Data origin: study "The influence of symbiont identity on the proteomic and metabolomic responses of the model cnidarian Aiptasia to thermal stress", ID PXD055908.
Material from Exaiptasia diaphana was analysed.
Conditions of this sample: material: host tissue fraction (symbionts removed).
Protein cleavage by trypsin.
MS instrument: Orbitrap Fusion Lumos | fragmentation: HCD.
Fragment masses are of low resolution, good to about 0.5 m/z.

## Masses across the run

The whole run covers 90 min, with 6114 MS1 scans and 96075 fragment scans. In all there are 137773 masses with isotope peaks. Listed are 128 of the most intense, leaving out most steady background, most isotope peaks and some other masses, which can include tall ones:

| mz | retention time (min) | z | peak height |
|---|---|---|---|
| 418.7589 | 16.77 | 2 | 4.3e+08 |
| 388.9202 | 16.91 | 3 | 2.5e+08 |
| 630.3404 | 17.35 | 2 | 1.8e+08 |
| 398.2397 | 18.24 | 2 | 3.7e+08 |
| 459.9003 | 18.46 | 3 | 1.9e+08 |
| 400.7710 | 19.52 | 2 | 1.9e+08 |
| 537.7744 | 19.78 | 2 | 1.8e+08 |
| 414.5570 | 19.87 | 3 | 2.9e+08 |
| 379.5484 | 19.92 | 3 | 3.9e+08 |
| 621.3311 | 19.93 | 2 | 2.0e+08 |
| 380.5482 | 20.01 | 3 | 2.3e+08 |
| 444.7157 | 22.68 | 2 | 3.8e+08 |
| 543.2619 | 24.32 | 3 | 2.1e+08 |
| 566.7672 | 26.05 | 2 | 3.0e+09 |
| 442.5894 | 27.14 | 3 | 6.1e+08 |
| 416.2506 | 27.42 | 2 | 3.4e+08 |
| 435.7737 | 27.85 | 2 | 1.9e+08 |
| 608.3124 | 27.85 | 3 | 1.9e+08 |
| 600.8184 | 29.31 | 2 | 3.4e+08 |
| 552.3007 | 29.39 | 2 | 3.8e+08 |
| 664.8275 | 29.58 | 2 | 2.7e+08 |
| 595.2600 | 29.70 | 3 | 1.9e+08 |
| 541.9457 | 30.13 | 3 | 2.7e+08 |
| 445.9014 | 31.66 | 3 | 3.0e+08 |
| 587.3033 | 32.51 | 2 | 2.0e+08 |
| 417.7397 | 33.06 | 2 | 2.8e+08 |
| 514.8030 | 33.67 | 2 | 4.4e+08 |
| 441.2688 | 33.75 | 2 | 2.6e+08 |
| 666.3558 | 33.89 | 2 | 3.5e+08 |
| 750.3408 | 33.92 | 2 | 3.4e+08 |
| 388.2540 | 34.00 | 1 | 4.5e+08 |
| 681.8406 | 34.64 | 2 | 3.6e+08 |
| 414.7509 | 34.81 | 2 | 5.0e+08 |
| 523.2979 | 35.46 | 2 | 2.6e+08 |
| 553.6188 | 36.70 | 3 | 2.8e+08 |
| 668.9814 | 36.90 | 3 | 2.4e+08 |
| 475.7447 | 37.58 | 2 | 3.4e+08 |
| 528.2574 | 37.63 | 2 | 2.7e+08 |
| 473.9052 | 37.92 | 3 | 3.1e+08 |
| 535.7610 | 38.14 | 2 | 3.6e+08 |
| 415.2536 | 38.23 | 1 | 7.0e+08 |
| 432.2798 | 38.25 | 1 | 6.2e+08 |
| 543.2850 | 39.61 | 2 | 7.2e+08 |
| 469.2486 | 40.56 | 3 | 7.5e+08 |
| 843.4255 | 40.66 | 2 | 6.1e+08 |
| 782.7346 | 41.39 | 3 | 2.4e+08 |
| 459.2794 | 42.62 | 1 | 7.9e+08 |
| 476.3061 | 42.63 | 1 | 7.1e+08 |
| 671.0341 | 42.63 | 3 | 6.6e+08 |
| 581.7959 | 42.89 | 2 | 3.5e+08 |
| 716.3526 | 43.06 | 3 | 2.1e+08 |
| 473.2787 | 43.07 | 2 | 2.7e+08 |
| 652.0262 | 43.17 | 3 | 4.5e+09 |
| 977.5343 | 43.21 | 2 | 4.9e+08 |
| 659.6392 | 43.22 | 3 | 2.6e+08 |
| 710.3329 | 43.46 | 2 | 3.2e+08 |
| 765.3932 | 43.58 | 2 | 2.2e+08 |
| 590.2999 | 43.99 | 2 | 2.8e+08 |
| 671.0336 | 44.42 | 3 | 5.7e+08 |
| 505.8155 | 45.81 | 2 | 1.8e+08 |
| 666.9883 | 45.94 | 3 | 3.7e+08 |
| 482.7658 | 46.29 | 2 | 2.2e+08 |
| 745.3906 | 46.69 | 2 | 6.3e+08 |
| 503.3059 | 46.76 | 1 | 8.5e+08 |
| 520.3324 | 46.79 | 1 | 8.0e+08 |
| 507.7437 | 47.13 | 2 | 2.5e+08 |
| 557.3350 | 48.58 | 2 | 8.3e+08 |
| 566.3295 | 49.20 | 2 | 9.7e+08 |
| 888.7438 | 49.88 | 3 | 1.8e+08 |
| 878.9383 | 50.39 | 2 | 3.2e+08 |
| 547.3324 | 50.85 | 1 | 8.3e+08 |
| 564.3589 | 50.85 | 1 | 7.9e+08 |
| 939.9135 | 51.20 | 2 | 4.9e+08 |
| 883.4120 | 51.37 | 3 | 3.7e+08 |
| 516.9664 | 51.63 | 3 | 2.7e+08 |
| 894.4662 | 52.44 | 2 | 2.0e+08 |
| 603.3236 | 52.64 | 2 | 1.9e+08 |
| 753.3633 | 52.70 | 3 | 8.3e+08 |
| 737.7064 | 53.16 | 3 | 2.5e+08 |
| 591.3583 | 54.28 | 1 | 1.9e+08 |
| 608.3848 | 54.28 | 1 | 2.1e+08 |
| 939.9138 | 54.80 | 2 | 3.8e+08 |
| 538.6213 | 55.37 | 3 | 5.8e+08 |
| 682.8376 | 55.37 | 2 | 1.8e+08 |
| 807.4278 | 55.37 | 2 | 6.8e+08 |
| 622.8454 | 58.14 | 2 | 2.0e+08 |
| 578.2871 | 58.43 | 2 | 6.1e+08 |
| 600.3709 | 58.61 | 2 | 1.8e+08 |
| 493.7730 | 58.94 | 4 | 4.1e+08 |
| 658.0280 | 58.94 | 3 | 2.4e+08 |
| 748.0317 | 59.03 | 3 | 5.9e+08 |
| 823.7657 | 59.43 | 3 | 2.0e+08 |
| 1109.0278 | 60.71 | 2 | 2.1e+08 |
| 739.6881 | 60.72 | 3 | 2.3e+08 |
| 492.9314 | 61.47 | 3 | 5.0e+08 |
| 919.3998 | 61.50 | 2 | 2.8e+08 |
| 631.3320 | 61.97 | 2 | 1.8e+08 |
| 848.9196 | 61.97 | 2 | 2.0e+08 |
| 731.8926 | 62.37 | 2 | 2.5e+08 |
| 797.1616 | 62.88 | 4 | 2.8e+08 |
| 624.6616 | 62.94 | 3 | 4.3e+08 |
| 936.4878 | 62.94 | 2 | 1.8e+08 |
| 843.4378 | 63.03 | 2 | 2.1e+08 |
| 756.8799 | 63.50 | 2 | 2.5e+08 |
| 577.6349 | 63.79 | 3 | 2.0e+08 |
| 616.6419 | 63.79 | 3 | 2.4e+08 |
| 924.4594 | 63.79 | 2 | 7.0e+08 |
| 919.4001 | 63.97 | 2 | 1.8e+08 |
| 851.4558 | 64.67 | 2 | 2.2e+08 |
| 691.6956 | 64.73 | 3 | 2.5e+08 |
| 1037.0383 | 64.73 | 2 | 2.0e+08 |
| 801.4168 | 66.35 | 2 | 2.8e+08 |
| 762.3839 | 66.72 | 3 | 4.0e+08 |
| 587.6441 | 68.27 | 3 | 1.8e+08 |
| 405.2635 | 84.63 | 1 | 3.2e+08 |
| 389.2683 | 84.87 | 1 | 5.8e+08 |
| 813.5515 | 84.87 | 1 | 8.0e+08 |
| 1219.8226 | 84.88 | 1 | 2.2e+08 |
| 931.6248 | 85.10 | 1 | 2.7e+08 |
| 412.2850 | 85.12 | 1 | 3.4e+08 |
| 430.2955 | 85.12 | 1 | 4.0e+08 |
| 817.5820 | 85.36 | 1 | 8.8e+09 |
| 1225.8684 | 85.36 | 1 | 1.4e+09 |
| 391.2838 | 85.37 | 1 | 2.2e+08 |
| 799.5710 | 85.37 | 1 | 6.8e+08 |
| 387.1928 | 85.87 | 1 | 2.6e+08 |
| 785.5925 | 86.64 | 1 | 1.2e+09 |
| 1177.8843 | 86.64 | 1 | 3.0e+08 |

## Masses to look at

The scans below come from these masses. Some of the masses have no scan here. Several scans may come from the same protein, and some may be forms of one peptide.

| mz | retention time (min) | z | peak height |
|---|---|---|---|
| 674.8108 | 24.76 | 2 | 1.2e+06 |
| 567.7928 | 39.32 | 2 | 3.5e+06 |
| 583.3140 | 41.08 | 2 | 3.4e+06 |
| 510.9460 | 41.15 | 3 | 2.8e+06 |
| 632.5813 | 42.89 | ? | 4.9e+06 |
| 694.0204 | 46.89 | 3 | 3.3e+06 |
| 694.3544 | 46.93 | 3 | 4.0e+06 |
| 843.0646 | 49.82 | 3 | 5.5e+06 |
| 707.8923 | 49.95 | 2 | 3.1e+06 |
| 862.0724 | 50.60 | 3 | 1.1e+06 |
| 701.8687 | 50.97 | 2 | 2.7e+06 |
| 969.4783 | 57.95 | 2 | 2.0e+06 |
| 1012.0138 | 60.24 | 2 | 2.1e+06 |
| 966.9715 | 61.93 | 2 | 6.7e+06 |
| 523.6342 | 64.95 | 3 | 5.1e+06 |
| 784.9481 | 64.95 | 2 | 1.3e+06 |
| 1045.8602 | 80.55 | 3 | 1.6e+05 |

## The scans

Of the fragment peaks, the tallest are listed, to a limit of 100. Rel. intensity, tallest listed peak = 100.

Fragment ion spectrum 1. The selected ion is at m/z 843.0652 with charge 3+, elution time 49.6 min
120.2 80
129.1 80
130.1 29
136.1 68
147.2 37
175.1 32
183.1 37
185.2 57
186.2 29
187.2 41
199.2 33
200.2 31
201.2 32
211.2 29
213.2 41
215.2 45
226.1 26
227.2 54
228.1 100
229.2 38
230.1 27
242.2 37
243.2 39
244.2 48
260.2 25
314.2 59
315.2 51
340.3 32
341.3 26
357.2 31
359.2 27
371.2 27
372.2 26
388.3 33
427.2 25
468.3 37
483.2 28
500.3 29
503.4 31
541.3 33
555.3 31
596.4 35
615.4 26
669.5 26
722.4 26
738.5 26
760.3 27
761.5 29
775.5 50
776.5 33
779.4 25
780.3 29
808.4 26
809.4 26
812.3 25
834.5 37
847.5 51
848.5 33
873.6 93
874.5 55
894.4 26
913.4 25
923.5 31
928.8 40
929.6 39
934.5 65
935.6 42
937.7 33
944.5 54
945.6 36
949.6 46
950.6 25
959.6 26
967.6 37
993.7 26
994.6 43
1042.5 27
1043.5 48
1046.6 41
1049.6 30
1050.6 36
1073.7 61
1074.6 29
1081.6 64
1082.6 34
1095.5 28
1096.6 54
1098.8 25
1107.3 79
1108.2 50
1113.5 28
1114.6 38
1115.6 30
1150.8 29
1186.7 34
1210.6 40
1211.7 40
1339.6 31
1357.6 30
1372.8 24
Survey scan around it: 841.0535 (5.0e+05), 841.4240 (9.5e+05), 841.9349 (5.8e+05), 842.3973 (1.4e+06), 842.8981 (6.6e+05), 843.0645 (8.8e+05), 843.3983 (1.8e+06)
Best match: LNSPELQGADYEEFSSQEDKLK [99%]
Interpreted peaks:
- b2, 228.1
- y15++, 873.6
- immonium F, 120.2
- y1-H2O, 129.1
- y19++, 1107.3
- immonium Y, 136.1
- y8, 934.5
- y9, 1081.6
- y7, 847.5
- y8 13C, 935.6
- y10, 1210.6
- y1, 147.2
- y2-H2O, 242.2
- y9 13C, 1082.6
- y16++, 937.7
- y3, 388.3
- y7 13C, 848.5
- b5, 541.3
- y4, 503.4
- y11, 1339.6
- b2-NH3, 211.2
- y20++, 1150.8
- y6, 760.3
- y5-NH3, 615.4
- y19+++, 738.5
- y2, 260.2

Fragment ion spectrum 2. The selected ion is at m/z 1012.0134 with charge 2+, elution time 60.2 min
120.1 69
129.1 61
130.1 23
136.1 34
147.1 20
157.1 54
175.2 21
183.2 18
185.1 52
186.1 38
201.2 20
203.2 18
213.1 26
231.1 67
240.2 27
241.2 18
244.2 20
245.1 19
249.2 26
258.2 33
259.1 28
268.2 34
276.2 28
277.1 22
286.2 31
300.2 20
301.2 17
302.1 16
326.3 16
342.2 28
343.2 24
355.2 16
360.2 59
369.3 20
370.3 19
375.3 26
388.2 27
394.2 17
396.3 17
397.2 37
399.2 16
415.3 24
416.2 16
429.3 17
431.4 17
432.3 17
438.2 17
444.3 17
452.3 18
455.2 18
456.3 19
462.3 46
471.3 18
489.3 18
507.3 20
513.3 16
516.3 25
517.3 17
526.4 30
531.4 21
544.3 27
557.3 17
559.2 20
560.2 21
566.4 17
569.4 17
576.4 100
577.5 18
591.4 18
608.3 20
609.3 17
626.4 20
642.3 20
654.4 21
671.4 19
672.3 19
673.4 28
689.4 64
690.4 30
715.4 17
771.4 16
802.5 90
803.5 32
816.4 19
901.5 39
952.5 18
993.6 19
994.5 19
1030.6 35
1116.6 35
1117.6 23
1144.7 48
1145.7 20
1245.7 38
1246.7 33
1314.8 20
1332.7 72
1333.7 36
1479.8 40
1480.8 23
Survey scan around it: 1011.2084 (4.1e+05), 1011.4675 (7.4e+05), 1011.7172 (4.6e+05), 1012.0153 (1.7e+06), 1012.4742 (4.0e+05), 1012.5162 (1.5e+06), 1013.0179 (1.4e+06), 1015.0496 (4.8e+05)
Best match: ALTEEFSTNEVLINSVEK [99%]
Interpreted peaks:
- y5, 576.4
- y7, 802.5
- y12, 1332.7
- immonium F, 120.1
- y6, 689.4
- y1-H2O, 129.1
- a2, 157.1
- b2, 185.1
- y10, 1144.7
- y4, 462.3
- y13, 1479.8
- y8, 901.5
- y11, 1245.7
- b4-H2O, 397.2
- y12 13C, 1333.7
- y9, 1030.6
- b3-H2O, 268.2
- y11 13C, 1246.7
- a3, 258.2
- y7 13C, 803.5
- b3, 286.2
- y6 13C, 690.4
- b5-H2O, 526.4
- b6-H2O, 673.4
- y2, 276.2
- b5, 544.3
- y3, 375.3
- a5, 516.3
- b4, 415.3
- y13 13C, 1480.8
- y1, 147.1
- y10 13C, 1145.7
- b9, 993.6
- y6-H2O, 671.4
- y5 13C, 577.5
- y4-H2O, 444.3

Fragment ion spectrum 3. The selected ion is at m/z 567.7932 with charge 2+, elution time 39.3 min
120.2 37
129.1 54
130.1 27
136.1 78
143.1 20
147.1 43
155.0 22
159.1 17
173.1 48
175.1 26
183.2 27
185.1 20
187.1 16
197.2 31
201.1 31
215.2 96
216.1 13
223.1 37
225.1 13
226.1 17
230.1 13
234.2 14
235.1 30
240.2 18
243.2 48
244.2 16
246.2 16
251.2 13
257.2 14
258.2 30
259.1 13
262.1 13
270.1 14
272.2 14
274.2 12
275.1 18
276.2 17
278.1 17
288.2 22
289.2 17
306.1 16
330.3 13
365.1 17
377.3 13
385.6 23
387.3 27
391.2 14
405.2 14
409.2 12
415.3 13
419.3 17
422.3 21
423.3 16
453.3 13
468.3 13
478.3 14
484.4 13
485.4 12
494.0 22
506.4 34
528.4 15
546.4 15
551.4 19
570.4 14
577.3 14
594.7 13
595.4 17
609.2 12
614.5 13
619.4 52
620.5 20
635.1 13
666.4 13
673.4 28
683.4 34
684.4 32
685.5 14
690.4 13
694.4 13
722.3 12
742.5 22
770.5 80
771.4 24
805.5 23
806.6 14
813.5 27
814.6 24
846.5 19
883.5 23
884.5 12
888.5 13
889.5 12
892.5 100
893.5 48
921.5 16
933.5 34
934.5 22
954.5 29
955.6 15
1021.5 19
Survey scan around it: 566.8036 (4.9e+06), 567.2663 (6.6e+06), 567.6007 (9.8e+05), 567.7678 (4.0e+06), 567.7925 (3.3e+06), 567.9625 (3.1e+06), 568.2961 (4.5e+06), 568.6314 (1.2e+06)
Best match: LESWLETTR [99%]
Interpreted peaks:
- y7, 892.5
- a2, 215.2
- y5, 619.4
- b2, 243.2
- y7 13C, 893.5
- y4, 506.4
- y1, 175.1
- y6, 805.5
- y5 13C, 620.5
- y8, 1021.5
- immonium W, 159.1
- y6 13C, 806.6
- y3, 377.3
- b3, 330.3
- b2-H2O, 225.1

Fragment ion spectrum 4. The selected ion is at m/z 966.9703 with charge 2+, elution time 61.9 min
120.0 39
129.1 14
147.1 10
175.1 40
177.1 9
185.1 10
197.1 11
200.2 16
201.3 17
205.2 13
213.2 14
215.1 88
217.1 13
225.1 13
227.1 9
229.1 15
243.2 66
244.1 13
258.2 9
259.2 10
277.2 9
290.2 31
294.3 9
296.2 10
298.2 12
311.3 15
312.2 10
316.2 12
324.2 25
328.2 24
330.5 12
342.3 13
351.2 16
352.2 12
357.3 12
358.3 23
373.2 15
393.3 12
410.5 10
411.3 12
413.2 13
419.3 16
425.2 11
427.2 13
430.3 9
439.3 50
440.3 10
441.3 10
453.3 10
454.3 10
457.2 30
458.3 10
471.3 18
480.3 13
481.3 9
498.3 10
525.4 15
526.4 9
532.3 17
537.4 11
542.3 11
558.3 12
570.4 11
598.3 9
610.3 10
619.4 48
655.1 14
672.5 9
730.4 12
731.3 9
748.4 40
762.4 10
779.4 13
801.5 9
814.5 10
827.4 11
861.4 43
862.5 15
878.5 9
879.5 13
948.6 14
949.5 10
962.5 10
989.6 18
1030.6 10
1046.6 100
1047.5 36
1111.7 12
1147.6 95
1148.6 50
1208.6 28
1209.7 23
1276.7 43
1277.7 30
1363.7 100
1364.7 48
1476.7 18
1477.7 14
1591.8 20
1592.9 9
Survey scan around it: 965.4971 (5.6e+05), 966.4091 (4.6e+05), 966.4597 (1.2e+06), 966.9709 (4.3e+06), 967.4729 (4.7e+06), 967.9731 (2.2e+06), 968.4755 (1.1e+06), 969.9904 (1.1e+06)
Best match: ELVDLSETGQLESLEDR [99%]
Interpreted peaks:
- y12, 1363.7
- y9, 1046.6
- y10, 1147.6
- a2, 215.1
- b2, 243.2
- b4-H2O, 439.3
- y10 13C, 1148.6
- y5, 619.4
- y12 13C, 1364.7
- y7, 861.4
- y11, 1276.7
- y1, 175.1
- y6, 748.4
- y9 13C, 1047.5
- y2, 290.2
- b4, 457.2
- y11 13C, 1277.7
- b3-H2O, 324.2
- y14, 1591.8
- y13, 1476.7
- y8, 989.6
- y4, 532.3
- y3, 419.3
- y7 13C, 862.5
- y13 13C, 1477.7
- b3, 342.3
- b2-H2O, 225.1
- y6-H2O, 730.4
- a5, 542.3
- b5, 570.4
- b4-H2O 13C, 440.3
- b4 13C, 458.3
- y14 13C, 1592.9

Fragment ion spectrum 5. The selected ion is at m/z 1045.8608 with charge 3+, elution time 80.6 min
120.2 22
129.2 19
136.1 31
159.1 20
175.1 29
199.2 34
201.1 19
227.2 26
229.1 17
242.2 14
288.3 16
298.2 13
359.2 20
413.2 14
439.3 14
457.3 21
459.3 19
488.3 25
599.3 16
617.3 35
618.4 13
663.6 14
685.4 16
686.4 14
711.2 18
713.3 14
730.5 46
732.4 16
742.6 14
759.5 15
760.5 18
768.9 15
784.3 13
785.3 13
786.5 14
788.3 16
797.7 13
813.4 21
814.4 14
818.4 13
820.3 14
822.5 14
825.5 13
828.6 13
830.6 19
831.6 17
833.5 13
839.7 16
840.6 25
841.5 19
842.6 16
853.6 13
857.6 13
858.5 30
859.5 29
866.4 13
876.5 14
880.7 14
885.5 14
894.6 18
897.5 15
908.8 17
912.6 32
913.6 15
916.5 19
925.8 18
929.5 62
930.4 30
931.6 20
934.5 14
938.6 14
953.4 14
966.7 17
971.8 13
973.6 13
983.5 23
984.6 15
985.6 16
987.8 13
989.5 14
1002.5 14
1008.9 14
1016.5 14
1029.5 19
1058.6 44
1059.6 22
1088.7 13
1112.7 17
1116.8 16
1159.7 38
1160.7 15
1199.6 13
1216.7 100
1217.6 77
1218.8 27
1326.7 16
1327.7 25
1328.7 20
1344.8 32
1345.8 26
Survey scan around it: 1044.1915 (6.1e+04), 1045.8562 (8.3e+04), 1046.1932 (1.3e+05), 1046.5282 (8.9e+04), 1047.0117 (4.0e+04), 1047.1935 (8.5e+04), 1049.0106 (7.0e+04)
Best match: LITEIDKVAEDSYNSLQGTEAQLEEALR [99%]
Interpreted peaks:
- y11, 1216.7
- y11 13C, 1217.6
- y8, 929.5
- y6, 730.5
- y9, 1058.6
- y10, 1159.7
- y5, 617.3
- a2, 199.2
- b8, 912.6
- y12, 1344.8
- immonium Y, 136.1
- y8 13C, 930.4
- y7, 858.5
- y1, 175.1
- b2, 227.2
- y12 13C, 1345.8
- y4, 488.3
- y12-NH3, 1327.7
- y9 13C, 1059.6
- b7, 813.4
- b4, 457.3
- y3, 359.2
- y12-NH3 13C, 1328.7
- b8-H2O, 894.6
- y20++ or b10, 1112.7
- y12-H2O, 1326.7
- b6, 685.4
- y5-H2O, 599.3
- y2, 288.3
- y10 13C, 1160.7
- b8 13C, 913.6
- b7 13C, 814.4
- y5 13C, 618.4

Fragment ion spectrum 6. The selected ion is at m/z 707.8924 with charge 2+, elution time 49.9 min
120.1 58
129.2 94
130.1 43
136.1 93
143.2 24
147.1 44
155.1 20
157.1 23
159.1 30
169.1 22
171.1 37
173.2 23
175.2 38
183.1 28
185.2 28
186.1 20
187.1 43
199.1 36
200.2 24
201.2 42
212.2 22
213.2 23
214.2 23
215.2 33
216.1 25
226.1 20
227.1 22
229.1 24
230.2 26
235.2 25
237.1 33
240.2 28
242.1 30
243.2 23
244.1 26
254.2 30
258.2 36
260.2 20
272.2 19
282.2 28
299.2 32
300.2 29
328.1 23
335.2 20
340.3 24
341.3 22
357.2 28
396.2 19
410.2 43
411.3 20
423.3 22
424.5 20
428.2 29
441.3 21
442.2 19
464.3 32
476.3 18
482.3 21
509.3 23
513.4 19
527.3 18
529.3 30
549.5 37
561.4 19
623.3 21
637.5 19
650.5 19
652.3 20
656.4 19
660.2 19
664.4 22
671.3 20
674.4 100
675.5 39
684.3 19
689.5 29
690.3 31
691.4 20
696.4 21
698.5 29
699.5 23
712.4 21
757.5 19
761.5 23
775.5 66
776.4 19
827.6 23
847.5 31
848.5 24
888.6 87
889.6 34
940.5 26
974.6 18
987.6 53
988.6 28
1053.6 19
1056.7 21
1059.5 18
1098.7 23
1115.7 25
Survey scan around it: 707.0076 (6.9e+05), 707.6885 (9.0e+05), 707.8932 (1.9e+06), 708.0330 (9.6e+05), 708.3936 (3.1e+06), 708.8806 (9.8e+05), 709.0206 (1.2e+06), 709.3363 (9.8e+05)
Best match: EGIQVLTPLETSK [99%]
Interpreted peaks:
- y6, 674.4
- y1-H2O, 129.2
- y8, 888.6
- y7, 775.5
- y9, 987.6
- y1, 147.1
- b4-H2O, 410.2
- b2, 187.1
- y6 13C, 675.5
- y8 13C, 889.6
- y4, 464.3
- a2, 159.1
- b4, 428.2
- b3, 300.2
- b3-H2O, 282.2
- y9 13C, 988.6
- y10, 1115.7
- y10-NH3, 1098.7
- b5-H2O, 509.3
- b2-H2O, 169.1
- y3, 335.2
- y7 13C, 776.4
- y6-H2O, 656.4
- a3, 272.2
- b5, 527.3

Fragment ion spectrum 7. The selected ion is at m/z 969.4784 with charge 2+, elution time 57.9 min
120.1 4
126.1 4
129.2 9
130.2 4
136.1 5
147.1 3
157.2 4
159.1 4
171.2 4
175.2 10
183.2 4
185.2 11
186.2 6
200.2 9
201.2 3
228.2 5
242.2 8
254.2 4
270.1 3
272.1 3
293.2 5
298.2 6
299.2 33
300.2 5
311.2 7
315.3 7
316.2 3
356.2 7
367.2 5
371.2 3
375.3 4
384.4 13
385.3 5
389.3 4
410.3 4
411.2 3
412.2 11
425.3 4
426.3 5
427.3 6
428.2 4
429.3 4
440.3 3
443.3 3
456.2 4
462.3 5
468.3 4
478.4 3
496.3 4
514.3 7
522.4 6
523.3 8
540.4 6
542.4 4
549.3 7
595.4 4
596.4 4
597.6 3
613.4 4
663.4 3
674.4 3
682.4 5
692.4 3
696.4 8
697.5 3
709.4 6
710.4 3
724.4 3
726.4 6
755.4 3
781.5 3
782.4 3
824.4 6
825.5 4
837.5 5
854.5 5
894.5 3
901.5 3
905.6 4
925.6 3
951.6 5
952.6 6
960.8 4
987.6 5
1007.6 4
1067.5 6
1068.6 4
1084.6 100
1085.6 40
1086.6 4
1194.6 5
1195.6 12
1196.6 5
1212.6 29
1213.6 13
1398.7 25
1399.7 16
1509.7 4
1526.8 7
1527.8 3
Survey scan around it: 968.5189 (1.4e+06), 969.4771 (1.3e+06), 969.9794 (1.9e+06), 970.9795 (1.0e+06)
Best match: LANIQWQPYQFSSAER [99%]
Interpreted peaks:
- y9, 1084.6
- y9 13C, 1085.6
- b3, 299.2
- y10, 1212.6
- y11, 1398.7
- y11 13C, 1399.7
- y10 13C, 1213.6
- a4, 384.4
- y10-NH3, 1195.6
- b2, 185.2
- b4, 412.2
- y1, 175.2
- y6, 696.4
- b5-NH3, 523.3
- y12, 1526.8
- y5, 549.3
- b5, 540.4
- y7, 824.4
- y9-NH3, 1067.5
- b6, 726.4
- b6-NH3, 709.4
- b5-H2O, 522.4
- y8, 987.6
- b8, 951.6
- b7-NH3, 837.5
- b7, 854.5
- y10-H2O, 1194.6
- y4, 462.3
- y10-NH3 13C, 1196.6
- immonium Y, 136.1
- immonium F, 120.1
- y3, 375.3
- y12-NH3, 1509.7
- y7 13C, 825.5
- immonium W, 159.1
- y9-NH3 13C, 1068.6
- b6-NH3 13C, 710.4
- y12 13C, 1527.8
- y6 13C, 697.5

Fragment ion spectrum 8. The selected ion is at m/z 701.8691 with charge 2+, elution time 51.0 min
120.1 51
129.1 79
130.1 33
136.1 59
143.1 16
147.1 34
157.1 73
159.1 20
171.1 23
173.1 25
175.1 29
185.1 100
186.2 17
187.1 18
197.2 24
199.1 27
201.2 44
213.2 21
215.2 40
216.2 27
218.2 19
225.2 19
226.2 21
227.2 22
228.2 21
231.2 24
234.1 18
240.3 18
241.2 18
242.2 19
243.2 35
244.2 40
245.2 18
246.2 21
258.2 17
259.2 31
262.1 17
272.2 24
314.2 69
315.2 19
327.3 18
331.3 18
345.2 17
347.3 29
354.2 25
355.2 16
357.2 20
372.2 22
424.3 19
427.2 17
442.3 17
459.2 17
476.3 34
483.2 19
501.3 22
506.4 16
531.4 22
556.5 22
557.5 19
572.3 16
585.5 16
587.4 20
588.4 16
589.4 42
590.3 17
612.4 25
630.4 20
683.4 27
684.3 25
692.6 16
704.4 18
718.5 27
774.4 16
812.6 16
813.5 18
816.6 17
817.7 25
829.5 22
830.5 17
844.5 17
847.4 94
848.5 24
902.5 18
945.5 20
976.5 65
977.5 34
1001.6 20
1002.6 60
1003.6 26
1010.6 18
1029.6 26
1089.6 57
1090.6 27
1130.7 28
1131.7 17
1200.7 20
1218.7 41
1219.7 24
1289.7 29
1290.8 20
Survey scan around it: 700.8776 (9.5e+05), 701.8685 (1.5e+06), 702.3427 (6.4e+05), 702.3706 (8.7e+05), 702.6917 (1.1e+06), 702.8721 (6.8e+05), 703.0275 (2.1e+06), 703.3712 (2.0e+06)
Best match: IAELEEELETVK [99%]
Interpreted peaks:
- b2, 185.1
- y7, 847.4
- y1-H2O, 129.1
- a2, 157.1
- b3, 314.2
- y8, 976.5
- y9, 1089.6
- y5, 589.4
- y10, 1218.7
- y1, 147.1
- y8 13C, 977.5
- y4, 476.3
- y11, 1289.7
- y3, 347.3
- y9 13C, 1090.6
- y6, 718.5
- y7 13C, 848.5
- y10 13C, 1219.7
- y2, 246.2
- y10-H2O, 1200.7
- y11 13C, 1290.8
- y7++, 424.3
- y5 13C, 590.3
- b4, 427.2

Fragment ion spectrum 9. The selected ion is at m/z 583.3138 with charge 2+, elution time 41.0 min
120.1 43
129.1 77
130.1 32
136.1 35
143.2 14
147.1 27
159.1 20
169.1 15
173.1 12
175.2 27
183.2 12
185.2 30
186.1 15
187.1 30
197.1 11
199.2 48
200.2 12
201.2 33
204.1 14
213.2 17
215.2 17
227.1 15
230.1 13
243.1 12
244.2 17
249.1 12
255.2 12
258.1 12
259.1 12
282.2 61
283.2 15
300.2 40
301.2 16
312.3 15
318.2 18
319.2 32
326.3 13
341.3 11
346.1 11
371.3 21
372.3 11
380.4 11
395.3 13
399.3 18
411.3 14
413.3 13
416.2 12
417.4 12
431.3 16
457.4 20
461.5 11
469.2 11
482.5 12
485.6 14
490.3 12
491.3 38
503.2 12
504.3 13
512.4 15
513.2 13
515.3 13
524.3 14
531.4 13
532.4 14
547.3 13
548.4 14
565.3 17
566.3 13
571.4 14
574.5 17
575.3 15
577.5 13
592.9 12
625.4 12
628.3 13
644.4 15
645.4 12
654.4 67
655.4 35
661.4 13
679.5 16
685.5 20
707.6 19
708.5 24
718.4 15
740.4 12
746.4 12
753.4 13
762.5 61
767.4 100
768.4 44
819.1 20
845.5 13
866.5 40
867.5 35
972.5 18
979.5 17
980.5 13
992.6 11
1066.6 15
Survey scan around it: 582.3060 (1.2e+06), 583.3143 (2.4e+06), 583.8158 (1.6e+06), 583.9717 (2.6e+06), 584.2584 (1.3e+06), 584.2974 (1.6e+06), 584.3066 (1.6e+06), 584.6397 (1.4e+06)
Best match: VSLVLYGDSGR [99%]
Interpreted peaks:
- y7, 767.4
- y6, 654.4
- b3-H2O, 282.2
- y7 13C, 768.4
- y8, 866.5
- b3, 300.2
- y5, 491.3
- y6 13C, 655.4
- immonium Y, 136.1
- y3, 319.2
- b2, 187.1
- y1, 175.2
- a4, 371.3
- a2, 159.1
- b4, 399.3
- y2-NH3, 215.2
- precursor-H2O++, 574.5
- y9, 979.5
- b2-H2O, 169.1
- b5, 512.4
- y10, 1066.6
- y9 13C, 980.5
- y4-H2O, 416.2
- y9++, 490.3

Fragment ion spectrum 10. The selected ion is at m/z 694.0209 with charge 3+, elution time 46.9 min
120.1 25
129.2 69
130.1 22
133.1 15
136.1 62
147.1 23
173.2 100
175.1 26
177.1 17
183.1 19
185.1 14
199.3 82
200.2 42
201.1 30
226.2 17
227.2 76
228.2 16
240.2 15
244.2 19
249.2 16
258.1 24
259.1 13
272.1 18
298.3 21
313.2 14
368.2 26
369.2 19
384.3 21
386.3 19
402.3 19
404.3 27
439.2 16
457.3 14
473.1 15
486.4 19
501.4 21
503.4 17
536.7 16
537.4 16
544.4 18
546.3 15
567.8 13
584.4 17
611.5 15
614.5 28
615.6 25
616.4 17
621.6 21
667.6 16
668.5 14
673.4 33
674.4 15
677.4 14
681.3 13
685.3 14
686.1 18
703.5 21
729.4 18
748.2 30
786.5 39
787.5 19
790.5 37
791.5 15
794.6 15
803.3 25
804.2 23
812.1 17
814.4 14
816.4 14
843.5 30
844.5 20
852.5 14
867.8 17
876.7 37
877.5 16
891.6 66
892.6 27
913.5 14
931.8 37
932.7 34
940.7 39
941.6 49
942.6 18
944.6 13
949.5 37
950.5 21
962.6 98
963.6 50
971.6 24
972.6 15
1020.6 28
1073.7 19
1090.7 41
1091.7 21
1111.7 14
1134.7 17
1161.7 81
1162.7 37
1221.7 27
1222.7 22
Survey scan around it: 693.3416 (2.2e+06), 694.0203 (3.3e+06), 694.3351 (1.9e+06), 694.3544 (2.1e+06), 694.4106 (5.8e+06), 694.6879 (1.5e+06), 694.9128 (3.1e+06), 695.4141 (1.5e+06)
Best match: SLQEQC(cam)LSYKNDLVNLR [99%]
Interpreted peaks:
- a2, 173.2
- immonium Y, 136.1
- y15++, 940.7
- y14++, 876.7
- b13++, 790.5
- y7, 843.5
- y12++, 748.2
- y5, 614.5
- y10, 1221.7
- y1, 175.1
- y8, 971.6
- y10 13C, 1222.7
- y4, 501.4
- y7 13C, 844.5
- y8++, 486.4
- b2-H2O, 183.1
- y3, 402.3
- y6, 729.4
- y13++, 812.1
- y9, 1134.7
- y8 13C, 972.6
- y10++, 611.5
- y9++, 567.8

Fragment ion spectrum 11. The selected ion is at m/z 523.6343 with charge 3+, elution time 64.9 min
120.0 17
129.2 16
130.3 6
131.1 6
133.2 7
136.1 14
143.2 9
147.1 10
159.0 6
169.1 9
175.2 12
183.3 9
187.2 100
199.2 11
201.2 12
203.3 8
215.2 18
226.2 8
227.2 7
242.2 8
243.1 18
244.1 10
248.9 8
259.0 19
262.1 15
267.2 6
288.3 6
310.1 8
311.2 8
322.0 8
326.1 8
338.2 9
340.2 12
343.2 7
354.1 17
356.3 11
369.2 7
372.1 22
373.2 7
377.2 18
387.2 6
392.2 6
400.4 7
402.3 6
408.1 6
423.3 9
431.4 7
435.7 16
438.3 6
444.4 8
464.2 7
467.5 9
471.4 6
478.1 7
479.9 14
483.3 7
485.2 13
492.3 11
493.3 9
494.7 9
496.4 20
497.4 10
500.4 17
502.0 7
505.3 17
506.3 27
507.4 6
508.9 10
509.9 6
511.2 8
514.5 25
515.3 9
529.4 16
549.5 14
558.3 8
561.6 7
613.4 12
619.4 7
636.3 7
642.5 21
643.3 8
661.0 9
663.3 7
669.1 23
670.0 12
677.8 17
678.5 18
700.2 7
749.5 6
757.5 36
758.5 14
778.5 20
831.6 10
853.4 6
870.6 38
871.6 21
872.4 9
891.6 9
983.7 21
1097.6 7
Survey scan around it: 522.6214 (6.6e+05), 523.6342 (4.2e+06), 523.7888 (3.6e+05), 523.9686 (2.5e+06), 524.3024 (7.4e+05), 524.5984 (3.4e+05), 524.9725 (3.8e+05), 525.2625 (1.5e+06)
Best match: TLEELLLDIERPK [99%]
Interpreted peaks:
- a2, 187.2
- y7, 870.6
- y6, 757.5
- y8, 983.7
- y7 13C, 871.6
- y5, 642.5
- b2, 215.2
- y7++, 435.7
- y1-H2O, 129.2
- y4, 529.4
- y6 13C, 758.5
- y10++, 613.4
- y8++, 492.3
- y1, 147.1
- y2-H2O, 226.2
- y5 13C, 643.3
- y3, 400.4

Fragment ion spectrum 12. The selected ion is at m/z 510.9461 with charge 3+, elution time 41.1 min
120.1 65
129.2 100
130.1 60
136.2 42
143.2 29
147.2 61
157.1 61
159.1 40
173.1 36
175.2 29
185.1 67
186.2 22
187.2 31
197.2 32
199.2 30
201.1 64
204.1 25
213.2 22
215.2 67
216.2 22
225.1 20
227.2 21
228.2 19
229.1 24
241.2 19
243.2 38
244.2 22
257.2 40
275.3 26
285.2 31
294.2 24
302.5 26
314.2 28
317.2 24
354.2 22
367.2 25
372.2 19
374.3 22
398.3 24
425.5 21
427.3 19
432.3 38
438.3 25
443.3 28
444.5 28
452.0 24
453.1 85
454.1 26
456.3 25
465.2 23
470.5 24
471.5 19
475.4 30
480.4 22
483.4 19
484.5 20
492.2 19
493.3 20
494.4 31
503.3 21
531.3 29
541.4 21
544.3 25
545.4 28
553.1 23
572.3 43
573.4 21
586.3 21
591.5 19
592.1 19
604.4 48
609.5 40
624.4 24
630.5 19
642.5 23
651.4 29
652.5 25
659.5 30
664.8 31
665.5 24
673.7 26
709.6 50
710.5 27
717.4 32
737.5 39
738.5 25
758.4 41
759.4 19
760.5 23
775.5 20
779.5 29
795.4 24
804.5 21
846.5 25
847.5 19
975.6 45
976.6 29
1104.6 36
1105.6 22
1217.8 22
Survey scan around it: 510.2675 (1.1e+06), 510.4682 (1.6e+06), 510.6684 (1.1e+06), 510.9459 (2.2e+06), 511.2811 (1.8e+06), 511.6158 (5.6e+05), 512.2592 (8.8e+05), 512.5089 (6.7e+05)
Compared with scan 8, this peptide measures about 128.09 Da heavier. Recurring here: that scan's b2, b3, b4 and y1. Shifted by that mass: that scan's y2 to 374.3 (y3 here), y3 to 475.4 (y4 here), y4 to 604.4 (y5 here), y5 to 717.4 (y6 here), y6 to 846.5 (y7 here).
Best match: IAELEEELETVKK [99%]
Interpreted peaks:
- y1-H2O, 129.2
- b2, 185.1
- a2, 157.1
- y1, 147.2
- y12++, 709.6
- y5, 604.4
- y8, 975.6
- y2-H2O, 257.2
- y10++, 609.5
- y9, 1104.6
- y6, 717.4
- y4, 475.4
- y8 13C, 976.6
- b3, 314.2
- y2, 275.3
- y7, 846.5
- y9++, 553.1
- y3, 374.3
- y10, 1217.8
- y9 13C, 1105.6
- b4, 427.3

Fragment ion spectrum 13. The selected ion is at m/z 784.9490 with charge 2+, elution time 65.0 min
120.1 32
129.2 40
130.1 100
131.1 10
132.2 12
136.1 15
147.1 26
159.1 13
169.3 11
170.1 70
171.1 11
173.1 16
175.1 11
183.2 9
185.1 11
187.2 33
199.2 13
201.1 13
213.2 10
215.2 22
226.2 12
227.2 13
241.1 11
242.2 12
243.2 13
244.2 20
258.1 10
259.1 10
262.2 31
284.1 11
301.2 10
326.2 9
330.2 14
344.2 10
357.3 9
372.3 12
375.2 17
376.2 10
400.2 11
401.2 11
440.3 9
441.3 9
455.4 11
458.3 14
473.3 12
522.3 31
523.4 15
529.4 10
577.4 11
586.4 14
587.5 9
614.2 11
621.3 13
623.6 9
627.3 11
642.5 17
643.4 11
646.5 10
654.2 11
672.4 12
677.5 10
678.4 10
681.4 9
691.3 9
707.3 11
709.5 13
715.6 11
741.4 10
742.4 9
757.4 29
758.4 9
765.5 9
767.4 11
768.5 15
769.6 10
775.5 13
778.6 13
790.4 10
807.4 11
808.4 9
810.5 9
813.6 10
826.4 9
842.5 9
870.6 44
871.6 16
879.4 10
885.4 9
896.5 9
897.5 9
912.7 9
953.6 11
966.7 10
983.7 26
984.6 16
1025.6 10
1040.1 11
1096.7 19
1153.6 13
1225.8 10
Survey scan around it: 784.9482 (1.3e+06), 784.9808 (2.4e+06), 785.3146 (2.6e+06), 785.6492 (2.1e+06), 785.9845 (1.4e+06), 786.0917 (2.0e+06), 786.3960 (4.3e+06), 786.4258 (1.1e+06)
The same neutral mass as scan 11, in a different charge state and at about the same time. Shared peaks include scan 11's b2, y1, y3, y4, y5, y6, y7 and y8.
Best match: TLEELLLDIERPK [99%]
Interpreted peaks:
- y1-NH3, 130.1
- y7, 870.6
- y1-H2O, 129.2
- a2, 187.2
- y6, 757.4
- y1, 147.1
- y8, 983.7
- b2, 215.2
- y2, 244.2
- y9, 1096.7
- y5, 642.5
- y8 13C, 984.6
- y7 13C, 871.6
- b5, 586.4
- y2-NH3, 227.2
- y2-H2O, 226.2
- b4, 473.3
- y3, 400.2
- y4, 529.4
- b3, 344.2
- y10, 1225.8
- b6-H2O, 681.4
- b3-H2O, 326.2
- y6 13C, 758.4

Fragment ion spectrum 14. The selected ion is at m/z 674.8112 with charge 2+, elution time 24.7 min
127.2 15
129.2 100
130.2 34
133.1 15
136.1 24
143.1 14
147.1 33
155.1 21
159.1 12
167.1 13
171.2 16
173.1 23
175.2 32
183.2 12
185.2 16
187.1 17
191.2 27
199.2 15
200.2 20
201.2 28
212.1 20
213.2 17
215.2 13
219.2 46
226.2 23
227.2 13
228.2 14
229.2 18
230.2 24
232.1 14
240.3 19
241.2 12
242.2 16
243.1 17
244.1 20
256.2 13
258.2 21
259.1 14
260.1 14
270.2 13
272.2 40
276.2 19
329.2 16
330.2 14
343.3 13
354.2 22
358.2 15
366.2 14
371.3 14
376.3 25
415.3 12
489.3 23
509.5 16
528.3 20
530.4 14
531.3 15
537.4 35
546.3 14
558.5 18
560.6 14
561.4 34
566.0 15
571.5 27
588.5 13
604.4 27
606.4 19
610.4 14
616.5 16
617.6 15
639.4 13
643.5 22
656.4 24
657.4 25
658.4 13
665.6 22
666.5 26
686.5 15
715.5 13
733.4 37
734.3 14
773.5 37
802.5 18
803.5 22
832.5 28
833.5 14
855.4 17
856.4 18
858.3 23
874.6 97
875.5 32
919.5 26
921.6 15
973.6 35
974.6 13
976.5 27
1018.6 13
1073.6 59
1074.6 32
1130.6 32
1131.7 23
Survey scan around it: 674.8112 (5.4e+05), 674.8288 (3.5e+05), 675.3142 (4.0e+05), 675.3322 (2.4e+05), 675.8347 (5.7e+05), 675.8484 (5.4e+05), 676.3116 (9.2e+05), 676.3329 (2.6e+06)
Best match: M(ox)AGPGSVEDISNR [99%]
Interpreted peaks:
- y10, 1073.6
- b2, 219.2
- y2-NH3, 272.2
- y6, 733.4
- y10++, 537.4
- y11, 1130.6
- y10 13C, 1074.6
- y1, 175.2
- b2-H2O, 201.2
- y7, 832.5
- a2, 191.2
- y9, 976.5
- y5, 604.4
- y8, 919.5
- y3, 376.3
- y11 13C, 1131.7
- b3-H2O, 258.2
- b3, 276.2
- y3-H2O or y6-H2O++, 358.2
- y11++, 566.0
- y6 13C, 734.3
- y7 13C, 833.5

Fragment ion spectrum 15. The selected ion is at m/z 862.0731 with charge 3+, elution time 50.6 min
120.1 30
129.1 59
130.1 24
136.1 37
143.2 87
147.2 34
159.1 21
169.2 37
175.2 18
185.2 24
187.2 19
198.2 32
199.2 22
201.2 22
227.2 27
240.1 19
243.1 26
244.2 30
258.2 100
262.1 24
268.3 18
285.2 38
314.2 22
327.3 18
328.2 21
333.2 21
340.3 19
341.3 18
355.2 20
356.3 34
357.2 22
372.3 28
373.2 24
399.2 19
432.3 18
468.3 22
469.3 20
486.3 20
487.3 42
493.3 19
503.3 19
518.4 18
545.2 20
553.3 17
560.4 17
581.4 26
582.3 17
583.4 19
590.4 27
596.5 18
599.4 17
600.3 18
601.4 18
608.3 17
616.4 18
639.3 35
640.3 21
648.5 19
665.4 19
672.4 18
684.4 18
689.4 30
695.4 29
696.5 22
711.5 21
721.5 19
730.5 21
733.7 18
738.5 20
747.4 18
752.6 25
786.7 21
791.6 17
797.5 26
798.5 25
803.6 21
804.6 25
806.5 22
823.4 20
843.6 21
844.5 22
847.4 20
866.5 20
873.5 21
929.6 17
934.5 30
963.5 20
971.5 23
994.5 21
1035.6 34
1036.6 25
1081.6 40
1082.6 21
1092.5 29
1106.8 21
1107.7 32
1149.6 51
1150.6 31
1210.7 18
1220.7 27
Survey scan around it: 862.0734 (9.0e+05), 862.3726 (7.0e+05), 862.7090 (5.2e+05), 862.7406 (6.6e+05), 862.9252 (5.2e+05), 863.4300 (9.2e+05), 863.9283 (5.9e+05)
Against scan 1, the neutral mass is about 57.02 Da heavier. Recurring here: scan 1's y1, y4, y7, y8, y9, y10 and y15++. Moved by the same mass: that scan's b2 to 285.2.
Best match: (cam)-LNSPELQGADYEEFSSQEDKLK [65%]
Interpreted peaks:
- a1, 143.2
- y1-H2O, 129.1
- y9, 1081.6
- b2, 285.2
- immonium Y, 136.1
- y1, 147.2
- b6++, 356.3
- y8, 934.5
- immonium F, 120.1
- b3, 372.3
- b6, 711.5
- y15++, 873.5
- b3-NH3, 355.2
- y7, 847.4
- y4, 503.3
- y10, 1210.7

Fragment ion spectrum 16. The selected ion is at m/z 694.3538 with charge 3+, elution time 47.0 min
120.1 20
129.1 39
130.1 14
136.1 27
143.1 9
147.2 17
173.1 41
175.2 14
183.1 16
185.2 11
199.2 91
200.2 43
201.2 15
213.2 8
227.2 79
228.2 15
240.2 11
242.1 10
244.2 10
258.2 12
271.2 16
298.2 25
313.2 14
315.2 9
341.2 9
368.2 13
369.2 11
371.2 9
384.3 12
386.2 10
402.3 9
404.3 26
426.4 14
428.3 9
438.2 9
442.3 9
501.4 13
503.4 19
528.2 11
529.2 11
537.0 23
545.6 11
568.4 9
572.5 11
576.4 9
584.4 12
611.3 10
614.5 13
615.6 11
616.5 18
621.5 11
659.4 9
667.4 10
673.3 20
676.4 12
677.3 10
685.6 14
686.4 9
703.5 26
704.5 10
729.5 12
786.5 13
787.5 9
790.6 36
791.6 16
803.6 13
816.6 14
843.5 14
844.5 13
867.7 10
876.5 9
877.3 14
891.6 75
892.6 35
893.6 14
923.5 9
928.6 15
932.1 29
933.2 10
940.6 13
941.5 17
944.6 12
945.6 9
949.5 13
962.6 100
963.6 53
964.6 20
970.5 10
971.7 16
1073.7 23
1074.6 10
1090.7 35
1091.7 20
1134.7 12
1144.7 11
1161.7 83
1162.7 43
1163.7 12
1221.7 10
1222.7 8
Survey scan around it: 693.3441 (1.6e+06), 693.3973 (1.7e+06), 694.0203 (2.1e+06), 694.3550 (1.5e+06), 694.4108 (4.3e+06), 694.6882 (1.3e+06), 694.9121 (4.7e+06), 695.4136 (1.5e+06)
Best match: SLQEQC(cam)LSYKNDLVNLR isolated at M+1 [99%]
Interpreted peaks:
- a2, 173.1
- b13++, 790.6
- immonium Y, 136.1
- y8, 971.7
- b2-H2O, 183.1
- y2-NH3, 271.2
- y7, 843.5
- y1, 175.2
- y15++, 940.6
- y5, 614.5
- y4, 501.4
- b11++, 676.4
- y6, 729.5
- y9, 1134.7
- y10, 1221.7
- y10++, 611.3
- y14++, 876.5
- y3, 402.3
- y10 13C, 1222.7

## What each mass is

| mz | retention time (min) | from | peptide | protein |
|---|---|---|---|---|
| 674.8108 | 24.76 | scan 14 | M(ox)AGPGSVEDISNR | Dystrophin (A0A913YBN7) |
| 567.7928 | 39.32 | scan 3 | LESWLETTR | Dystrophin (A0A913YBN7) |
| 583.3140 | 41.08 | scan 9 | VSLVLYGDSGR | Dystrophin (A0A913YBN7) |
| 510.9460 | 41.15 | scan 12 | IAELEEELETVKK | Dystrophin (A0A913YBN7) |
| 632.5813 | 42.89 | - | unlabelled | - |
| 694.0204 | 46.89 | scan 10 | SLQEQC(cam)LSYKNDLVNLR | Dystrophin (A0A913YBN7) |
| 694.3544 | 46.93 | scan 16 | SLQEQC(cam)LSYKNDLVNLR isolated at M+1 | Dystrophin (A0A913YBN7) |
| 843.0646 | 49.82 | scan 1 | LNSPELQGADYEEFSSQEDKLK | Dystrophin (A0A913YBN7) |
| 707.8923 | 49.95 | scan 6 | EGIQVLTPLETSK | Dystrophin (A0A913YBN7) |
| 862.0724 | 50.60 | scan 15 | (cam)-LNSPELQGADYEEFSSQEDKLK (uncertain) | Dystrophin (A0A913YBN7), if the peptide is right |
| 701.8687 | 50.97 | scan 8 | IAELEEELETVK | Dystrophin (A0A913YBN7) |
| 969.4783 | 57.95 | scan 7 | LANIQWQPYQFSSAER | Dystrophin (A0A913YBN7) |
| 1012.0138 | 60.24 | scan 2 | ALTEEFSTNEVLINSVEK | Dystrophin (A0A913YBN7) |
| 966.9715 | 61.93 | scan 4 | ELVDLSETGQLESLEDR | Dystrophin (A0A913YBN7) |
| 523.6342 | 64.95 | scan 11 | TLEELLLDIERPK | Dystrophin (A0A913YBN7) |
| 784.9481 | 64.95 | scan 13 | TLEELLLDIERPK | Dystrophin (A0A913YBN7) |
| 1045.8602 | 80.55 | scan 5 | LITEIDKVAEDSYNSLQGTEAQLEEALR | Dystrophin (A0A913YBN7) |

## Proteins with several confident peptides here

- Scans 1, 2, 3, 4, 5, 6, 7, 8, 9, 10, 11, 12, 13, 14 and 16: 13 peptides of Dystrophin (A0A913YBN7). These scans cover residues 14-41, 52-64, 145-162, 245-261, 328-336, 381-397, 512-524, 603-615, 749-761, 804-814, 921-936 and 963-984 of its 2547 residues. Scan 15 may belong here too.